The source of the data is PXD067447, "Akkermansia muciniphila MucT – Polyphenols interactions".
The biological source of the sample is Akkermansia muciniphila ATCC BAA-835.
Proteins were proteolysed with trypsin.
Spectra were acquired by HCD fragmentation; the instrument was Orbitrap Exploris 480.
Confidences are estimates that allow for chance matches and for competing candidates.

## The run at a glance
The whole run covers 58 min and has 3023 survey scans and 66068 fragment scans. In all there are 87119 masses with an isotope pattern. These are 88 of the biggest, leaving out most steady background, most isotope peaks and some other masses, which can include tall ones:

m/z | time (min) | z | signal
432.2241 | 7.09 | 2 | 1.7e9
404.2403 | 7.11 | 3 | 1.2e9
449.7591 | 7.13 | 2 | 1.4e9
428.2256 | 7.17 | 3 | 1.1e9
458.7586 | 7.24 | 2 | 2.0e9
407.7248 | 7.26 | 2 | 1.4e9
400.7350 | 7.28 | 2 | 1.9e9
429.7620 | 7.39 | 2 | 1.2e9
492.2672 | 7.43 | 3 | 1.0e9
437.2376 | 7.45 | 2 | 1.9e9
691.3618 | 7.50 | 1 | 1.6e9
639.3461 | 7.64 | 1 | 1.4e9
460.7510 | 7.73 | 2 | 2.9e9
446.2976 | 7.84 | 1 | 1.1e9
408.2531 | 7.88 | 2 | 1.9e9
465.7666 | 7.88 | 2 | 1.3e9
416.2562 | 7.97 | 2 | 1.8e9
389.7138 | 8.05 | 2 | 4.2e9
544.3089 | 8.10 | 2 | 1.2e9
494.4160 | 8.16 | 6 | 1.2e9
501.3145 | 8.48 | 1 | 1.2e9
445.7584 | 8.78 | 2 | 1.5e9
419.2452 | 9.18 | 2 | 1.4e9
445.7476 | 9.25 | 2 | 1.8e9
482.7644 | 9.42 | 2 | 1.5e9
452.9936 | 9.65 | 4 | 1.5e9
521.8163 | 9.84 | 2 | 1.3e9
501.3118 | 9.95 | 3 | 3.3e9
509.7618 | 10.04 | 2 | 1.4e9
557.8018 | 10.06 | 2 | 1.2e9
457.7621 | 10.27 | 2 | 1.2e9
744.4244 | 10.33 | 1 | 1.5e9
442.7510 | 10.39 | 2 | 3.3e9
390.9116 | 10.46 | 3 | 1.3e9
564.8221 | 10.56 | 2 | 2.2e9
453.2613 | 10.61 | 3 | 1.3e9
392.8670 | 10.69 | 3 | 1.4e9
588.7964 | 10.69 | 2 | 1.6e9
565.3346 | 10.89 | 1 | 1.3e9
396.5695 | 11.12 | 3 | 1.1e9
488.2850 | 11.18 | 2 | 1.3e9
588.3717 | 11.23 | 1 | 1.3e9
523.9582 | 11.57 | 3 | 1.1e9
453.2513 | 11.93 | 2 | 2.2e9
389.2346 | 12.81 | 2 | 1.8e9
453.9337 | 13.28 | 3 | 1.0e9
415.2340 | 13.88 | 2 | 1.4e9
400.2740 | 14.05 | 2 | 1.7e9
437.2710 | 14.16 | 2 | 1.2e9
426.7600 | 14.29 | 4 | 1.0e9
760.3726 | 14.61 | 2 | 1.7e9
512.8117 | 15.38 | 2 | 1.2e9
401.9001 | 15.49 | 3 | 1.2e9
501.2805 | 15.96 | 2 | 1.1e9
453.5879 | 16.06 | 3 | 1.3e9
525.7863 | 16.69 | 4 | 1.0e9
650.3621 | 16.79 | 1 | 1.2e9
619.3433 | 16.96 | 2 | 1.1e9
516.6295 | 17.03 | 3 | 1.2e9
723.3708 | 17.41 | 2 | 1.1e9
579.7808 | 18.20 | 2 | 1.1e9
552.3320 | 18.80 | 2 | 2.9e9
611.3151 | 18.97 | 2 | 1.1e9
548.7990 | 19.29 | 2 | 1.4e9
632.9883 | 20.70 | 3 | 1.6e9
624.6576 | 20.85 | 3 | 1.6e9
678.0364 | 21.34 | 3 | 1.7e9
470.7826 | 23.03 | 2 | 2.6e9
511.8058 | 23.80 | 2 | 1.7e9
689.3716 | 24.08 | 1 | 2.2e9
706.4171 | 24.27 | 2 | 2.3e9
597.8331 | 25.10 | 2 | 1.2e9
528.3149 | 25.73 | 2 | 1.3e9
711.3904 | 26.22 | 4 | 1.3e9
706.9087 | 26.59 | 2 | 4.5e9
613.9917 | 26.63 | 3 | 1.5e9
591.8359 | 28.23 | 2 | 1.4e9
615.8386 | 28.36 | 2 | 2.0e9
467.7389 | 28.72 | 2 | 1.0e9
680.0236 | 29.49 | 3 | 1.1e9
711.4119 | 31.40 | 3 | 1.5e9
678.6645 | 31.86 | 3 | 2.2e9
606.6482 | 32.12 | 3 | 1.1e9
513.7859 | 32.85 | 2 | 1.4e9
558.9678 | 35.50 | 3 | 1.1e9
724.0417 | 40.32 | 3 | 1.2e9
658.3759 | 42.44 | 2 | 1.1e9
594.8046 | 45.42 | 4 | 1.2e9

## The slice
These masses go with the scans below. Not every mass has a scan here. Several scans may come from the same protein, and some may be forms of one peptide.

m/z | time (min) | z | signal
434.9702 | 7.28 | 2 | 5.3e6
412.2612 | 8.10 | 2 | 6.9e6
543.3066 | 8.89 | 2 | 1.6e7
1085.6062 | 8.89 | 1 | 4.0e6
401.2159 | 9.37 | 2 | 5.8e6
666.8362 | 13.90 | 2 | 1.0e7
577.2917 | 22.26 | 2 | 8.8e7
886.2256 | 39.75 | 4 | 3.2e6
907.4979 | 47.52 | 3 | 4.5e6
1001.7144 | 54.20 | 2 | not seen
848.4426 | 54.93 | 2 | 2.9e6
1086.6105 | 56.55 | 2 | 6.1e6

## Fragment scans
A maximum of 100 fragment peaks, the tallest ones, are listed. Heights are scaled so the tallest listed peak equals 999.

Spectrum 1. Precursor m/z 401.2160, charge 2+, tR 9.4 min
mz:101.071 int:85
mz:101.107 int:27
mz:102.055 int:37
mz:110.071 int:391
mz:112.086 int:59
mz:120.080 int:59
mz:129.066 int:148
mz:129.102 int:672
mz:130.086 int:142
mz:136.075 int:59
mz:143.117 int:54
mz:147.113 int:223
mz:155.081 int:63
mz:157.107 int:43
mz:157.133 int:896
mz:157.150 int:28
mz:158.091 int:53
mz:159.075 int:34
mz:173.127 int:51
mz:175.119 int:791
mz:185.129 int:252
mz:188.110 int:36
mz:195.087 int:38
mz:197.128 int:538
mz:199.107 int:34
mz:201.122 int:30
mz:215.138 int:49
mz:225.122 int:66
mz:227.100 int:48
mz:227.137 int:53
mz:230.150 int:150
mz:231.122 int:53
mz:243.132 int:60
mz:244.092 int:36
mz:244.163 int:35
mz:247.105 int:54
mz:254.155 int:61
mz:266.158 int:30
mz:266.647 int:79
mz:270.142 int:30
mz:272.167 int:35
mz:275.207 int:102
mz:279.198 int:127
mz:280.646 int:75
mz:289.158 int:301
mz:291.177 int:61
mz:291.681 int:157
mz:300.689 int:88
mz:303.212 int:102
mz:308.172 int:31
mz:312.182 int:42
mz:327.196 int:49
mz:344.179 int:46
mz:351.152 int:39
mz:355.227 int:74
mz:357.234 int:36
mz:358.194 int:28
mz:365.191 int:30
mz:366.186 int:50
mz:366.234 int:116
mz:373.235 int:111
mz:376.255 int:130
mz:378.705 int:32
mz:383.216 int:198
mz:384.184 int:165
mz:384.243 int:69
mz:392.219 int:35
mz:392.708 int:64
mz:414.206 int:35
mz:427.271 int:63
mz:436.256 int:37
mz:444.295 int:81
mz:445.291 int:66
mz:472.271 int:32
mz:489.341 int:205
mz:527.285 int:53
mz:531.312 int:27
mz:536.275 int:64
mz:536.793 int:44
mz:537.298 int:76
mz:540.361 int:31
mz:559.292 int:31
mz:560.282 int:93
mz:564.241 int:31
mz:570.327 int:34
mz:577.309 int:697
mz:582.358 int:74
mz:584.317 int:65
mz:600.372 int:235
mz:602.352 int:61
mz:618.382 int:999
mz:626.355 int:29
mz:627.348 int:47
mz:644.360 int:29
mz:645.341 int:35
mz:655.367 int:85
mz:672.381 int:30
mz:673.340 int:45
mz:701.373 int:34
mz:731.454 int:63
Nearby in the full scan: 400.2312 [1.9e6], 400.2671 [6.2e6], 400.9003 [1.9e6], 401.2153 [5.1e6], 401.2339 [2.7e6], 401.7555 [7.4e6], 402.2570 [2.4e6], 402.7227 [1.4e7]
Potential peptides: no reliable match

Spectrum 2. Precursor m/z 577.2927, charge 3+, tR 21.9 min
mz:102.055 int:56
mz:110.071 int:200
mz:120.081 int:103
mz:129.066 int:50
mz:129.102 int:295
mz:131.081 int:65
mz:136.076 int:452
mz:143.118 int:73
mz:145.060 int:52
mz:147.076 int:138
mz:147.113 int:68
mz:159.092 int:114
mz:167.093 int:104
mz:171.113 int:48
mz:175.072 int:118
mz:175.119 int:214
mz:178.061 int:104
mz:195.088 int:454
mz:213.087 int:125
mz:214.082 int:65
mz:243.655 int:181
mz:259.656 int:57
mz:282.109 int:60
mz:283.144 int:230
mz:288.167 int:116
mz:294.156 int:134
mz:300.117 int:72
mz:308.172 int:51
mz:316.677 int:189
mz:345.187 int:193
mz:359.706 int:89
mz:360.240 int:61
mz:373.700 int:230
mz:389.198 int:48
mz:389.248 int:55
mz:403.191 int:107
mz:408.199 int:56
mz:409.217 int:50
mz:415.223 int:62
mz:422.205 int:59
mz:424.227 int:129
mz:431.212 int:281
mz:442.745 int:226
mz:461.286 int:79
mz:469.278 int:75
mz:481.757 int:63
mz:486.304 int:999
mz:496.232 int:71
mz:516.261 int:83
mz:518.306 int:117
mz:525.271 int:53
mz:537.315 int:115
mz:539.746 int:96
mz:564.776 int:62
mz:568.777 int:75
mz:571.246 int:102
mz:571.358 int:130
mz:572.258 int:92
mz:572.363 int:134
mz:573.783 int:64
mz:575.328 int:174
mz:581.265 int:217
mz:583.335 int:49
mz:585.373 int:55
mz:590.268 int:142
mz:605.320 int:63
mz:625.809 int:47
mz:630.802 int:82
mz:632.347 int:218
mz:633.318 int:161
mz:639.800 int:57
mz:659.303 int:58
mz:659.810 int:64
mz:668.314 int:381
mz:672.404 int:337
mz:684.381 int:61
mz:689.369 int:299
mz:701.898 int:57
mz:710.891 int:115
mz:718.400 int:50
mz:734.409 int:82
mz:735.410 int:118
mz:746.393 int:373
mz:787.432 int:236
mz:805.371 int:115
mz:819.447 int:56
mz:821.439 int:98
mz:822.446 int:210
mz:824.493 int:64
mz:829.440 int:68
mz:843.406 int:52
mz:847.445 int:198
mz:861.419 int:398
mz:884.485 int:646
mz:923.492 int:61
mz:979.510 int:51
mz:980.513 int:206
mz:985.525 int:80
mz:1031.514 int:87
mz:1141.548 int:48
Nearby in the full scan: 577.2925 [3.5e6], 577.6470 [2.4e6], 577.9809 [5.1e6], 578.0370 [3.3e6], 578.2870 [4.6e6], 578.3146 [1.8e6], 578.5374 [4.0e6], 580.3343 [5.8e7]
Potential peptides: unknown

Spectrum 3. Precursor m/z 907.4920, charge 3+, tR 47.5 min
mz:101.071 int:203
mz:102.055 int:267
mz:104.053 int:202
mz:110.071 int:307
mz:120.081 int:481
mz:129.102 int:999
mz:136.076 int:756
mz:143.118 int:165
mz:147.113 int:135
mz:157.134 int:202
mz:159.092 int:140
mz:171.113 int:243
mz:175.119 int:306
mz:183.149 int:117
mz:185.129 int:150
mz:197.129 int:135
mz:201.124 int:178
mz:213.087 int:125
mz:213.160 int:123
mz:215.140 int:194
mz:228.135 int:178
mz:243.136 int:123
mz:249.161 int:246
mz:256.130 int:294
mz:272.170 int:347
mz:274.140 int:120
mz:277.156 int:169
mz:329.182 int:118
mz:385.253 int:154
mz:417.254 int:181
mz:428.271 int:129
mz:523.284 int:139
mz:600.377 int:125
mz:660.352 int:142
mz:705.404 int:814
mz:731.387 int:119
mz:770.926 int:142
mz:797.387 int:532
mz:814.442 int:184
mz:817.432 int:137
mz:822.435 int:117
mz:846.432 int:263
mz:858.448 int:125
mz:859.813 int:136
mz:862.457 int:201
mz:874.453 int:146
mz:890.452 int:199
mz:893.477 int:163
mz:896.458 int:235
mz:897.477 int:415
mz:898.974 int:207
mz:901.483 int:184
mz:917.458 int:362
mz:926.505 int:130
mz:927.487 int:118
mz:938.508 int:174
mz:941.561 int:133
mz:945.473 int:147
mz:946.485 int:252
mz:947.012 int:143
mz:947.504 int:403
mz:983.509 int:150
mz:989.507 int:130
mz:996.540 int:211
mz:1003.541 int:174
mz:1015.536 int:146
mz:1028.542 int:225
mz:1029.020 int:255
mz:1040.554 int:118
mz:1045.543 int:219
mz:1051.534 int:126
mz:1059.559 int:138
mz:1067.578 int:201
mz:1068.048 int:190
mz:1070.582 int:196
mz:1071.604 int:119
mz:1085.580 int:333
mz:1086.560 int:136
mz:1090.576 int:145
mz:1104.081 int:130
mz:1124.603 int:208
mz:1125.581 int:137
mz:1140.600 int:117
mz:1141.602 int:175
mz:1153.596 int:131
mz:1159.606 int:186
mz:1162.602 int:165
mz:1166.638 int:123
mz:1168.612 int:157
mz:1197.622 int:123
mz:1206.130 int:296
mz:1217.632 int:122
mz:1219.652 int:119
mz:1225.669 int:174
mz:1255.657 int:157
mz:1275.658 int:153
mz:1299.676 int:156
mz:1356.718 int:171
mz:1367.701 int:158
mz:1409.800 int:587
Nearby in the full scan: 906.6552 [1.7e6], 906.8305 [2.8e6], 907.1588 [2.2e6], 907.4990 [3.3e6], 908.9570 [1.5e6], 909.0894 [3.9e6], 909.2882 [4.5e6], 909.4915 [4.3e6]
Potential peptides:
- VATLEQLNKMYASLLKAWQDGKGR (confidence 99%)
From: Uncharacterized protein (Amuc_2023, B2UP62)
Fragment ions: 136.076: imm Y; 917.458: y8; 175.119: y1; 102.055: imm E; 846.432: y7; 171.113: b2; 1028.542: y9-NH3; 1045.543: y9; 101.071: imm Q; 104.053: imm M; 862.457: y15 2+; 1159.606: y20-H2O 2+; 901.483: prec-H2O 3+; 417.254: y4; 1141.602: y10-NH3; 143.118: a2; 1168.612: y20 2+; 1275.658: y22 2+; 983.509: y17 2+; 660.352: y6; 159.092: imm W; 523.284: y9 2+; 1086.560: b19-NH3 2+; 1104.081: y19 2+; 926.505: y16 2+

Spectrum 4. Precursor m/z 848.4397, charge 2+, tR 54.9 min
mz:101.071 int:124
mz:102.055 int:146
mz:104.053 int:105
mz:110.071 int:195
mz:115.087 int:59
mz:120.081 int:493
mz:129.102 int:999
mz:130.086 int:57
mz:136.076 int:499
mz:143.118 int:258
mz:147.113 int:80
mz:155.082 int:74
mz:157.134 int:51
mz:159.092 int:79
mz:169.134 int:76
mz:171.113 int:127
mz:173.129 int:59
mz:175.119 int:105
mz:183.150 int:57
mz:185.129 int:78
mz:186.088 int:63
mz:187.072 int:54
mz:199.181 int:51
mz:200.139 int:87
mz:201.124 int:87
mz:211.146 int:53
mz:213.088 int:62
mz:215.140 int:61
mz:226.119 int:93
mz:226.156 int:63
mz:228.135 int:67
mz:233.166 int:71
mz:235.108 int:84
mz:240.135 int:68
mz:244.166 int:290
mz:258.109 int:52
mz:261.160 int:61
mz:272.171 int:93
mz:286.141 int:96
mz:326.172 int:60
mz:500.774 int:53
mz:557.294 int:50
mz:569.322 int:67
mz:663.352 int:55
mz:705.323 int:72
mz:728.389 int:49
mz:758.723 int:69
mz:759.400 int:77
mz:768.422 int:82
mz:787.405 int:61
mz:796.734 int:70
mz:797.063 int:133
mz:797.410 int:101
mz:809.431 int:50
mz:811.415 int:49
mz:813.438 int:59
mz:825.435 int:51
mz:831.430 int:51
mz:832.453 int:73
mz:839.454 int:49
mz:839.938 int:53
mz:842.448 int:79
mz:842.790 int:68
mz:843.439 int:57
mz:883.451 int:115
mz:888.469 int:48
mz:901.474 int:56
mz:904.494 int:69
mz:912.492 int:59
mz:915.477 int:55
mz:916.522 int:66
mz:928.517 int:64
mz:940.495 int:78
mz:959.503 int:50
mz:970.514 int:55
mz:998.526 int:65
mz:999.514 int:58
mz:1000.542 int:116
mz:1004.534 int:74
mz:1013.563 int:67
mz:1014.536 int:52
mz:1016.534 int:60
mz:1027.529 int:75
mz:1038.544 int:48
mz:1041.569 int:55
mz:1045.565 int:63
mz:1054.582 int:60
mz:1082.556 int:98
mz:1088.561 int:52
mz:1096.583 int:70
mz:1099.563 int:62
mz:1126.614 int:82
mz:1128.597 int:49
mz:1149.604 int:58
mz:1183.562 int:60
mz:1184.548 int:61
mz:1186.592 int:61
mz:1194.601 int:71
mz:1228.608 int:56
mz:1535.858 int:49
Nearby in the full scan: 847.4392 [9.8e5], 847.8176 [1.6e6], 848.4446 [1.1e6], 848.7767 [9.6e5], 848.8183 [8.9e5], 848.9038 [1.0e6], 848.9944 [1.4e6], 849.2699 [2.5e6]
Potential peptides: no reliable match

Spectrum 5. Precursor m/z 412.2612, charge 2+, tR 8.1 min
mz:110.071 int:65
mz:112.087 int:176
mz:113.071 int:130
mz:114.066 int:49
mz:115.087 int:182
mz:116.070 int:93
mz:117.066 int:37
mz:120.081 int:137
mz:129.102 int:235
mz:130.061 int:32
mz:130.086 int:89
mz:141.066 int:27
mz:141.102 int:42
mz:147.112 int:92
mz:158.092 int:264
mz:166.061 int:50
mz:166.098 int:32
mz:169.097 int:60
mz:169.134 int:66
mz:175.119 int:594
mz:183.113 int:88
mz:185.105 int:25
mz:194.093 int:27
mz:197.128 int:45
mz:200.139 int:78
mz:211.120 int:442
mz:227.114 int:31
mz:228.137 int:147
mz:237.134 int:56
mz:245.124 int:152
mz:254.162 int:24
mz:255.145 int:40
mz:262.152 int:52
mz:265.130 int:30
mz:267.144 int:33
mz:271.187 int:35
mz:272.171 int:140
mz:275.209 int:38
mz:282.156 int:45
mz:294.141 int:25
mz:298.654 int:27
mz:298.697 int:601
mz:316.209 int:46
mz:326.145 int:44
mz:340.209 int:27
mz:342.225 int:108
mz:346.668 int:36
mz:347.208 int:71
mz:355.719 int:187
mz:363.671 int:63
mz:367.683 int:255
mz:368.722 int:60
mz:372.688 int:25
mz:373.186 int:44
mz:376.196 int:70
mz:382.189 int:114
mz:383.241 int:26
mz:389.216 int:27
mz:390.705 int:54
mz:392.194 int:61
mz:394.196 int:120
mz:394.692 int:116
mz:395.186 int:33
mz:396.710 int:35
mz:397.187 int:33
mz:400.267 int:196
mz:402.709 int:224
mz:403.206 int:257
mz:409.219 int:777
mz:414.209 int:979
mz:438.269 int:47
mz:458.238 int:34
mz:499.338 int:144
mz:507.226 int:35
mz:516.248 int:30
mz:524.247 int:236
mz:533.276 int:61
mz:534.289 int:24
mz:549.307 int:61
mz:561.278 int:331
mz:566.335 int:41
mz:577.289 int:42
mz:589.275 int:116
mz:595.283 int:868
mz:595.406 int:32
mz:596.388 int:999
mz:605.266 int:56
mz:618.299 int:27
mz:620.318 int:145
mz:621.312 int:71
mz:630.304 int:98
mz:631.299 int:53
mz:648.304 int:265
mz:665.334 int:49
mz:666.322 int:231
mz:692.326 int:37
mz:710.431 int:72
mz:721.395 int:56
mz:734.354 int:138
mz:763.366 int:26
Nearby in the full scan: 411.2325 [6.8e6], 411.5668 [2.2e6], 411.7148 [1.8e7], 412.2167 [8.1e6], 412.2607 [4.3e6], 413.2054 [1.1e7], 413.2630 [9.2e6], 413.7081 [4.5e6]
Potential peptides:
- INPVKPR (confidence 99%)
From: YkgJ family cysteine cluster protein (Amuc_1893, B2UN96)
Fragment ions: 596.388: y5; 298.697: y5 2+; 175.119: y1; 158.092: y1-NH3; 400.267: y3; 355.719: y6 2+; 112.087: imm R-NH3; 228.137: b2; 499.338: y4; 272.171: y2; 200.139: a2; 710.431: y6; 347.208: y6-NH3 2+; 255.145: y2-NH3; 383.241: y3-NH3; 254.162: y2-H2O
Likely interfering peptide: ARADFSR/2 at m/z 411.72, with 262.152: y2; 409.219: y3; 414.209: b4; 524.247: y4; 561.278: b5; 595.283: y5

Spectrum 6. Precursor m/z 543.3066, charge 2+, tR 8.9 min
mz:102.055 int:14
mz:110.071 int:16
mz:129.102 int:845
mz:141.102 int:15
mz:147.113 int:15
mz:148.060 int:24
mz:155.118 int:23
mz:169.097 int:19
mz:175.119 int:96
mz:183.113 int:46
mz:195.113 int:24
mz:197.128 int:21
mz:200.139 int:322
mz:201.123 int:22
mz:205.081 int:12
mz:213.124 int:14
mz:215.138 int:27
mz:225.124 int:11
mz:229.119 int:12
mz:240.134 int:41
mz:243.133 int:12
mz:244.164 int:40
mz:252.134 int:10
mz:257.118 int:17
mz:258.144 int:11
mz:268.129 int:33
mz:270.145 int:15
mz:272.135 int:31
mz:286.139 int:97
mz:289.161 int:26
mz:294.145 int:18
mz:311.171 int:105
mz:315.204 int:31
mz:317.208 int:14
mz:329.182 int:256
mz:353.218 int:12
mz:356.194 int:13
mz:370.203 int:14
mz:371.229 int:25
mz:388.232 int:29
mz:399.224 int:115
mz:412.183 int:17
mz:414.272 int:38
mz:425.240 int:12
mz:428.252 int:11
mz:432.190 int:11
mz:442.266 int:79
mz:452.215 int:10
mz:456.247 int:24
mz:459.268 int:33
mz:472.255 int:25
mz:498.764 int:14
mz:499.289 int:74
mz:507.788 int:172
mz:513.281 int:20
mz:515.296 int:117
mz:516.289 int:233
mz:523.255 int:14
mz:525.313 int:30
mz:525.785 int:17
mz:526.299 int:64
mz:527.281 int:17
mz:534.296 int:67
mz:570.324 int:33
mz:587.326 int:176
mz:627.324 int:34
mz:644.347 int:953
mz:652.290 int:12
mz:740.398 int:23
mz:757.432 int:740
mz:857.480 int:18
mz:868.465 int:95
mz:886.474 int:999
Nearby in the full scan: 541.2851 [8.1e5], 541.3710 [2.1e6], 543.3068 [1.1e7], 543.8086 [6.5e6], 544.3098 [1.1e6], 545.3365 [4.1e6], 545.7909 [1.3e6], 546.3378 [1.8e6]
Potential peptides:
- AKELGAGAVNR (confidence 99%)
From: Uncharacterized protein (Amuc_2023, B2UP62)
Fragment ions: 886.474: y9; 644.347: y7; 757.432: y8; 200.139: b2; 329.182: b3; 516.289: y5; 587.326: y6; 507.788: y10 2+; 311.171: b3-H2O; 175.119: y1; 868.465: y9-H2O; 442.266: b4; 499.289: b5; 534.296: prec-H2O 2+; 183.113: b2-NH3; 240.134: internal KE-H2O; 414.272: a4; 627.324: y7-NH3; 570.324: b6; 459.268: y4; 272.135: y2-NH3; 388.232: y3; 215.138: internal EL-CO; 289.161: y2; 371.229: internal KEL; 456.247: b10 2+; 740.398: y8-NH3; 102.055: imm E; 243.133: internal EL; 425.240: b4-NH3; 353.218: internal KEL-H2O; 258.144: internal KE; 428.252: internal KELG; 225.124: internal EL-H2O

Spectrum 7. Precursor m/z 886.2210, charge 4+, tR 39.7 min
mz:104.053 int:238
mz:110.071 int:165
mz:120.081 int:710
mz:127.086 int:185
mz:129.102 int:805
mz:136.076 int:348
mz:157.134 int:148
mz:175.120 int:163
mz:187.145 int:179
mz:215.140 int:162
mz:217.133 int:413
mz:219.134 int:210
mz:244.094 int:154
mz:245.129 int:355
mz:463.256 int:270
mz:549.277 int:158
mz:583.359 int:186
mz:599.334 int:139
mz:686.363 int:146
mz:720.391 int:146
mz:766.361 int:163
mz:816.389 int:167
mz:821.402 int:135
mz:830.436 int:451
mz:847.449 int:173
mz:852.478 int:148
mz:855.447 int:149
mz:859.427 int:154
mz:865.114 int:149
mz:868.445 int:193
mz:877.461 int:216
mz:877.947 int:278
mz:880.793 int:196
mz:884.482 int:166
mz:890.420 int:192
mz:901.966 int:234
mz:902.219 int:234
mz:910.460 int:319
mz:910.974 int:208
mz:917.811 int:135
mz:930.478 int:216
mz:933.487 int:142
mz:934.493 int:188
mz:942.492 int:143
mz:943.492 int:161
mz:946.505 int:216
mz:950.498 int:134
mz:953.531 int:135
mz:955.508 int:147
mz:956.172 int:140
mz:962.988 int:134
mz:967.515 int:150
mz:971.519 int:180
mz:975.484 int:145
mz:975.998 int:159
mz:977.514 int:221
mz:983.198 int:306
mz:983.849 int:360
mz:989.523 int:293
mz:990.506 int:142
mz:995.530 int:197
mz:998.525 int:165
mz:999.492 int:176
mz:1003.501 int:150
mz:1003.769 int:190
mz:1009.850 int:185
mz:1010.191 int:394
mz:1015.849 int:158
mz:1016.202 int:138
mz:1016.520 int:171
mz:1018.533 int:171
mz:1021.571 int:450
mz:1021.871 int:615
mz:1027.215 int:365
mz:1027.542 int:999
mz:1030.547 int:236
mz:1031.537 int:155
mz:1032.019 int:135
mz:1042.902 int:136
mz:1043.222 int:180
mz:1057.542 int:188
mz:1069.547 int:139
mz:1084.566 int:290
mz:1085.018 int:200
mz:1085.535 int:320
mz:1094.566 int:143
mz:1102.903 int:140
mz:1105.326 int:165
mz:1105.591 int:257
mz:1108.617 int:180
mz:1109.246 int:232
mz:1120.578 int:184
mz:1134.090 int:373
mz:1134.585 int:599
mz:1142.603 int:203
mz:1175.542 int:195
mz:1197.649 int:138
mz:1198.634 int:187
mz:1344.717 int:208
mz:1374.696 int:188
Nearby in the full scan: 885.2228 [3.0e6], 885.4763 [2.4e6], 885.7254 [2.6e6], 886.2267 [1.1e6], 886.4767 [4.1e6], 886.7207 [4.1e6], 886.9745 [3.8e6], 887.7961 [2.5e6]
Potential peptides:
- KVLNQPATTMIFPGHGPYTNVKNELLTNPFIS (confidence 90%)
From: Beta-lactamase domain protein (Amuc_2026, B2UP65)
Fragment ions: 1027.542: b19 2+; 120.081: imm F; 1134.585: b21 2+ 13C; 1134.090: b21 2+; 1027.215: b28 3+; 136.076: imm Y; 1084.566: b10; 463.256: y4; 104.053: imm M; 219.134: y2; 1344.717: b12; 868.445: y15-NH3 2+; 583.359: b5; 1016.520: y9-NH3; 1018.533: b19-H2O 2+; 110.071: imm H; 852.478: b8; 955.508: b26 3+; 599.334: b11 2+; 1197.649: b11; 953.531: b9; 917.811: b25 3+

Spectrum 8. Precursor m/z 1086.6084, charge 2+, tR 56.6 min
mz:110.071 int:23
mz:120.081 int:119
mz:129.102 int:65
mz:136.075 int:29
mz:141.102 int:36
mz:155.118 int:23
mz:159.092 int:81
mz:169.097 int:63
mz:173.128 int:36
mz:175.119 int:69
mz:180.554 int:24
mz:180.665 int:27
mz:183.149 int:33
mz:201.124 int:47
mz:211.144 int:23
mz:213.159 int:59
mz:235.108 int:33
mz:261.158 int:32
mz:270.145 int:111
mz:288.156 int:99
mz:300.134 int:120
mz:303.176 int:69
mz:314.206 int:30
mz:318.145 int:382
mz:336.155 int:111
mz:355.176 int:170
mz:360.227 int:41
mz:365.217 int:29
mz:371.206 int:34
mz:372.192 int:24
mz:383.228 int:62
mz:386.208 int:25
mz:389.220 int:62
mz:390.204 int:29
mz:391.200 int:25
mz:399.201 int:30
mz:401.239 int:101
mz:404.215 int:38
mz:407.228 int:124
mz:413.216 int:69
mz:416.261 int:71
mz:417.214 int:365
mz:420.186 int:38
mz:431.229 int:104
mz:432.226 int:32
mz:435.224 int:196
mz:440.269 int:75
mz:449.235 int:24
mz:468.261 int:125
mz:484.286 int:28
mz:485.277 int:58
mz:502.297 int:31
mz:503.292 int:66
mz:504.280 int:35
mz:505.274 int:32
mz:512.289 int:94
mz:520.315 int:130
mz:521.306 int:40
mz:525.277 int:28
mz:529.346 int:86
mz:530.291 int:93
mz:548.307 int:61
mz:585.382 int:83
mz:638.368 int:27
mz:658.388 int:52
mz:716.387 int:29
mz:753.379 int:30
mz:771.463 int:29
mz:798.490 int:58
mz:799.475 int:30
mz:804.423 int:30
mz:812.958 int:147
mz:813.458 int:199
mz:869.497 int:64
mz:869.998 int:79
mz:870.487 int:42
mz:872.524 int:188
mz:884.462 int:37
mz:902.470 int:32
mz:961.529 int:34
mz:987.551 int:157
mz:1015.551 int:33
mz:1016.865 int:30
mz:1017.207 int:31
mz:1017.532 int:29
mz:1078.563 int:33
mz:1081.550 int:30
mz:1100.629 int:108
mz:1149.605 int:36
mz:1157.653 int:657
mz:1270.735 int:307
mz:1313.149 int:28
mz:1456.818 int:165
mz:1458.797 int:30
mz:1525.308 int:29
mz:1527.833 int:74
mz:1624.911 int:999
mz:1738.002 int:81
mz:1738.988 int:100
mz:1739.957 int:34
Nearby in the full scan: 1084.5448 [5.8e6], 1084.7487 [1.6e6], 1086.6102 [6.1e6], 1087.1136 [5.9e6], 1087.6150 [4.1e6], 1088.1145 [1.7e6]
Potential peptides:
- FSTVLPAWLGLDTLELLQR (confidence 99%)
From: Squalene/phytoene synthase (Amuc_0365, B2UMZ8)
Fragment ions: 1624.911: y14; 1157.653: y10; 318.145: b3-H2O; 417.214: b4-H2O; 1270.735: y11; 813.458: y14 2+ 13C; 435.224: b4; 872.524: y7; 355.176: internal PAW; 1456.818: y12; 987.551: y8; 812.958: y14 2+; 520.315: a5; 468.261: internal LPAW; 407.228: a4; 120.081: imm F; 336.155: b3; 270.145: internal STV-H2O; 1100.629: y9; 401.239: internal STVL; 288.156: internal STV; 530.291: b5-H2O; 529.346: y4; 1738.002: y15; 159.092: imm W; 869.998: y15 2+ 13C; 416.261: y3; 175.119: y1; 303.176: y2; 869.497: y15 2+; 169.097: internal PA; 548.307: b5; 213.159: internal VL; 658.388: y5; 201.124: internal TV; 884.462: b8-H2O; 173.128: internal TV-CO; 141.102: internal PA-CO; 371.206: internal AWL; 183.149: internal LP-CO; 235.108: b2; 1015.551: b9; 902.470: b8; 314.206: internal TVL; 771.463: y6; 638.368: internal PAWLGL; 211.144: internal LP

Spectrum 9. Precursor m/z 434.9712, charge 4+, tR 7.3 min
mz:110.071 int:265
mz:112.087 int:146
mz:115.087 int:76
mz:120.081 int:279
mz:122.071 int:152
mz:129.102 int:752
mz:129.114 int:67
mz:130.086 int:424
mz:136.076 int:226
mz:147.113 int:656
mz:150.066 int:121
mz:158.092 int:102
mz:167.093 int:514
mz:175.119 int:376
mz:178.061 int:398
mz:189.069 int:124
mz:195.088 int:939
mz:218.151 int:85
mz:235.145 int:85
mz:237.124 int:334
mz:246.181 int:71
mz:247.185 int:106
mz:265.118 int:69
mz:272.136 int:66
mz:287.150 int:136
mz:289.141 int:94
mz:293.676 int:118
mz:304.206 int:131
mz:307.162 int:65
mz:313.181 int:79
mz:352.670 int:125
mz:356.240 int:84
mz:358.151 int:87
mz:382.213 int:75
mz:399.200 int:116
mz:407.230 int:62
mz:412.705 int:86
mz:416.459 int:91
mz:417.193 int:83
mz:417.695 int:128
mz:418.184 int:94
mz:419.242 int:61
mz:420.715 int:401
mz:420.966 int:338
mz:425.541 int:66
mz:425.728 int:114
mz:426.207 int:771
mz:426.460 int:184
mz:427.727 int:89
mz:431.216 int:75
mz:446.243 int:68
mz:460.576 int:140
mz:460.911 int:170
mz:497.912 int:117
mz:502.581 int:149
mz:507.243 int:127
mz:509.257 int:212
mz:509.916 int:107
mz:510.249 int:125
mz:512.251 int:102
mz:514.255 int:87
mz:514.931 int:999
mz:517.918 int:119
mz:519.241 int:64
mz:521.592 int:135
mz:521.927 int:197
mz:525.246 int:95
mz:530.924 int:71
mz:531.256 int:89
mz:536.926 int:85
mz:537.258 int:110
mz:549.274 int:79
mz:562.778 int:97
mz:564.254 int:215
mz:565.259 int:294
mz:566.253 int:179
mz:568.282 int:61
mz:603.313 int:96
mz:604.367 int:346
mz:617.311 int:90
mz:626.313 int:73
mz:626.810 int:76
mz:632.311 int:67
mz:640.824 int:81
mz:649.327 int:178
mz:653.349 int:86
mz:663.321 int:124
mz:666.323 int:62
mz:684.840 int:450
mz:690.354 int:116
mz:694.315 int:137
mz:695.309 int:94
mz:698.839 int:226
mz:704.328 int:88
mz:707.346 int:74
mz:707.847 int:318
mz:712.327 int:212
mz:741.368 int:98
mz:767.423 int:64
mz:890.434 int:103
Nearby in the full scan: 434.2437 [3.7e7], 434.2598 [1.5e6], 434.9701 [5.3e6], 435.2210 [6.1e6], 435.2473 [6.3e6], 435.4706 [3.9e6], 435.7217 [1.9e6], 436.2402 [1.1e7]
Potential peptides: unidentified

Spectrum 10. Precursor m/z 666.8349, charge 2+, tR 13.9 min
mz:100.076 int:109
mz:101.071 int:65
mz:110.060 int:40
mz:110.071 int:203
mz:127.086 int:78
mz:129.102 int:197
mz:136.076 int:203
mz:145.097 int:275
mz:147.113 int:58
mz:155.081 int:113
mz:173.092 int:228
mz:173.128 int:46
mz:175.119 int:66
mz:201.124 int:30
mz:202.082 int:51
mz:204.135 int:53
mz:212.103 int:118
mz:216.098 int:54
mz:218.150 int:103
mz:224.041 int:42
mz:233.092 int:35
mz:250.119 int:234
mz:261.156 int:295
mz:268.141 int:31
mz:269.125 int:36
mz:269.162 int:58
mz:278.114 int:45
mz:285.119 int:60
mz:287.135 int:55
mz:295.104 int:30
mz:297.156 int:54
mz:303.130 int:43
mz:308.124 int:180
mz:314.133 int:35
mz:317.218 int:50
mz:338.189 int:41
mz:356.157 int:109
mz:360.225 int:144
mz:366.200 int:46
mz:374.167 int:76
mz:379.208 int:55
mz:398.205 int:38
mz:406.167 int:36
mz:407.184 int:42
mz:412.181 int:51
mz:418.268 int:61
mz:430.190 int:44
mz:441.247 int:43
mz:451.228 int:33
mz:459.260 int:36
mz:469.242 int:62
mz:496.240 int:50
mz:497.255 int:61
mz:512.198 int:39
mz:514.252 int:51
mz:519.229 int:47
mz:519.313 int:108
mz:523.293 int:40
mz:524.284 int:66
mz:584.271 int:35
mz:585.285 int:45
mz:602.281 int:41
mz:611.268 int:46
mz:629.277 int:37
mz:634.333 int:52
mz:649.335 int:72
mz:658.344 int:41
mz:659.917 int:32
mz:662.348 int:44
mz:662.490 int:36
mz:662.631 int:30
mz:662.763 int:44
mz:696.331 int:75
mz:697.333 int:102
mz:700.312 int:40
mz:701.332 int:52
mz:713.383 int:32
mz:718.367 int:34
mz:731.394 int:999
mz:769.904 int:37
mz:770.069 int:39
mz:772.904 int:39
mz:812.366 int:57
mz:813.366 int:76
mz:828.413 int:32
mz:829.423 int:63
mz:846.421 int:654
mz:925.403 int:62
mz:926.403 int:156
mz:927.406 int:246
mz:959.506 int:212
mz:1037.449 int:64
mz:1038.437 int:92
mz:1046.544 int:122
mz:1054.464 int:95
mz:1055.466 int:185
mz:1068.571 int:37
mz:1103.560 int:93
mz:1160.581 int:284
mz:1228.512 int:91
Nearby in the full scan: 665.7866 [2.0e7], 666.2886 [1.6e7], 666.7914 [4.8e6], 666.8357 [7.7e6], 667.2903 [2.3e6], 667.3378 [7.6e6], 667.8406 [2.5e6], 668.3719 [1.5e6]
Potential peptides:
- ATGGSIDPDTTVAK (confidence 99%)
From: Uncharacterized protein (Amuc_2023, B2UP62)
Fragment ions: 731.394: y7; 846.421: y8; 1160.581: y12; 145.097: a2; 173.092: b2; 959.506: y9; 129.102: y1-H2O; 1046.544: y10; 212.103: b3-H2O; 155.081: b2-H2O; 356.157: b5-H2O; 519.313: y5; 218.150: y2; 1103.560: y11; 374.167: b5; 469.242: b6-H2O; 418.268: y4; 147.113: y1; 287.135: b4; 216.098: internal TGG; 202.082: internal GGS; 514.252: internal PDTTV; 317.218: y3; 366.200: y7 2+; 585.285: internal PDTTVA; 303.130: internal TGGS; 602.281: b7; 269.125: b4-H2O; 314.133: internal PDT; 584.271: b7-H2O; 828.413: y8-H2O; 713.383: y7-H2O; 201.124: y2-NH3

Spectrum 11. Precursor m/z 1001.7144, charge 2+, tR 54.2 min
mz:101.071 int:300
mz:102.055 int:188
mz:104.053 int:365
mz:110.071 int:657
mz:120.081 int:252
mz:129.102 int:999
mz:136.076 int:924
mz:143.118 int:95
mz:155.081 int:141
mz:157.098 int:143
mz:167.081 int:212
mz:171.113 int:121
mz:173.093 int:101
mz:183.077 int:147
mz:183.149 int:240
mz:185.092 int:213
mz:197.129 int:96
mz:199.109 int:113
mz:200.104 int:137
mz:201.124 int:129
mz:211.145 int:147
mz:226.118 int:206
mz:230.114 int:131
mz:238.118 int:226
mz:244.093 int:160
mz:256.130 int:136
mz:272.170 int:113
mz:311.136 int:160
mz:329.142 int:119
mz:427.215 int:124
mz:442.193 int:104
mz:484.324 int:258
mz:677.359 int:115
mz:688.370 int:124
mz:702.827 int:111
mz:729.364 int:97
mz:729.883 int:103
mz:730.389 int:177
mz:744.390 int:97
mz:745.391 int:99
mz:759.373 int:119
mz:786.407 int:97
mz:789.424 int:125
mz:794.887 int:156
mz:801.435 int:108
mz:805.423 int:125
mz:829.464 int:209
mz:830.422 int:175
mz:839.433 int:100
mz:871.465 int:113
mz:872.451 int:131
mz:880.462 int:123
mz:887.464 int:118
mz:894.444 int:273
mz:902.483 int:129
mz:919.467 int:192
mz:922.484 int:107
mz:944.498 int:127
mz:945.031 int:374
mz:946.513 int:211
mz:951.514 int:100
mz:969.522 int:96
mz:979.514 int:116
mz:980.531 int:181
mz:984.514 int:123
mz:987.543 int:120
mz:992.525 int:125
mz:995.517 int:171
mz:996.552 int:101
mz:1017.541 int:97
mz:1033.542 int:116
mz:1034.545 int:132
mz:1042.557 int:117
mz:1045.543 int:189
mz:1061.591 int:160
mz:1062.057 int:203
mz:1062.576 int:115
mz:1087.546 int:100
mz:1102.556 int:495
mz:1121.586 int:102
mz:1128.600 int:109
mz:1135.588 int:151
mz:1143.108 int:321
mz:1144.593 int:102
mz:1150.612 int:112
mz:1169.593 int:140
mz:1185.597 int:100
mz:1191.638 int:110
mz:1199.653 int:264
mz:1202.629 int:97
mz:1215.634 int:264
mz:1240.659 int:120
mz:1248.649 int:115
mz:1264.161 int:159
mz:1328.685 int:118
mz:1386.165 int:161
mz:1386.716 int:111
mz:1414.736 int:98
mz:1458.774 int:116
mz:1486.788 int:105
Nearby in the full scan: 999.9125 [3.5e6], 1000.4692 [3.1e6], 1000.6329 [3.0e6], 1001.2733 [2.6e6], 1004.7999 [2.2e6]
Potential peptides: not identified
Part of the spectrum fits: MTNEELYMVRHLAAQIGTDMVDIVPR/3 at m/z 1001.50, with 272.170: y2; 484.324: y4; 829.464: y7; 1102.556: y10; 1215.634: y11; 1414.736: y13

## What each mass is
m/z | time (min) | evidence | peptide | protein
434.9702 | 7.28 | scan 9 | unassigned | -
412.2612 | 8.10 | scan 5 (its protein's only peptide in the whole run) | INPVKPR | YkgJ family cysteine cluster protein (B2UN96) (rests on one peptide)
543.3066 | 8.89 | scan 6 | AKELGAGAVNR | Uncharacterized protein (B2UP62)
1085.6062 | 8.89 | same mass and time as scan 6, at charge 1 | AKELGAGAVNR | Uncharacterized protein (B2UP62)
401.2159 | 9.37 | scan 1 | unassigned | -
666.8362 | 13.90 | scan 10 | ATGGSIDPDTTVAK | Uncharacterized protein (B2UP62)
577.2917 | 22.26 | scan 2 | unassigned | -
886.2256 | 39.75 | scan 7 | KVLNQPATTMIFPGHGPYTNVKNELLTNPFIS | Beta-lactamase domain protein (B2UP65)
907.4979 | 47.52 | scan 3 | VATLEQLNKMYASLLKAWQDGKGR | Uncharacterized protein (B2UP62)
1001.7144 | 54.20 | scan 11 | unassigned | -
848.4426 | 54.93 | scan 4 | unassigned | -
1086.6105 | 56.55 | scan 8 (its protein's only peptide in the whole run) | FSTVLPAWLGLDTLELLQR | Squalene/phytoene synthase (B2UMZ8) (rests on one peptide)

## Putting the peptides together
- Scans 3, 6 and 10: 3 peptides of Uncharacterized protein (Amuc_2023, B2UP62). These scans cover residues 110-134 and 146-169 of its 173 residues.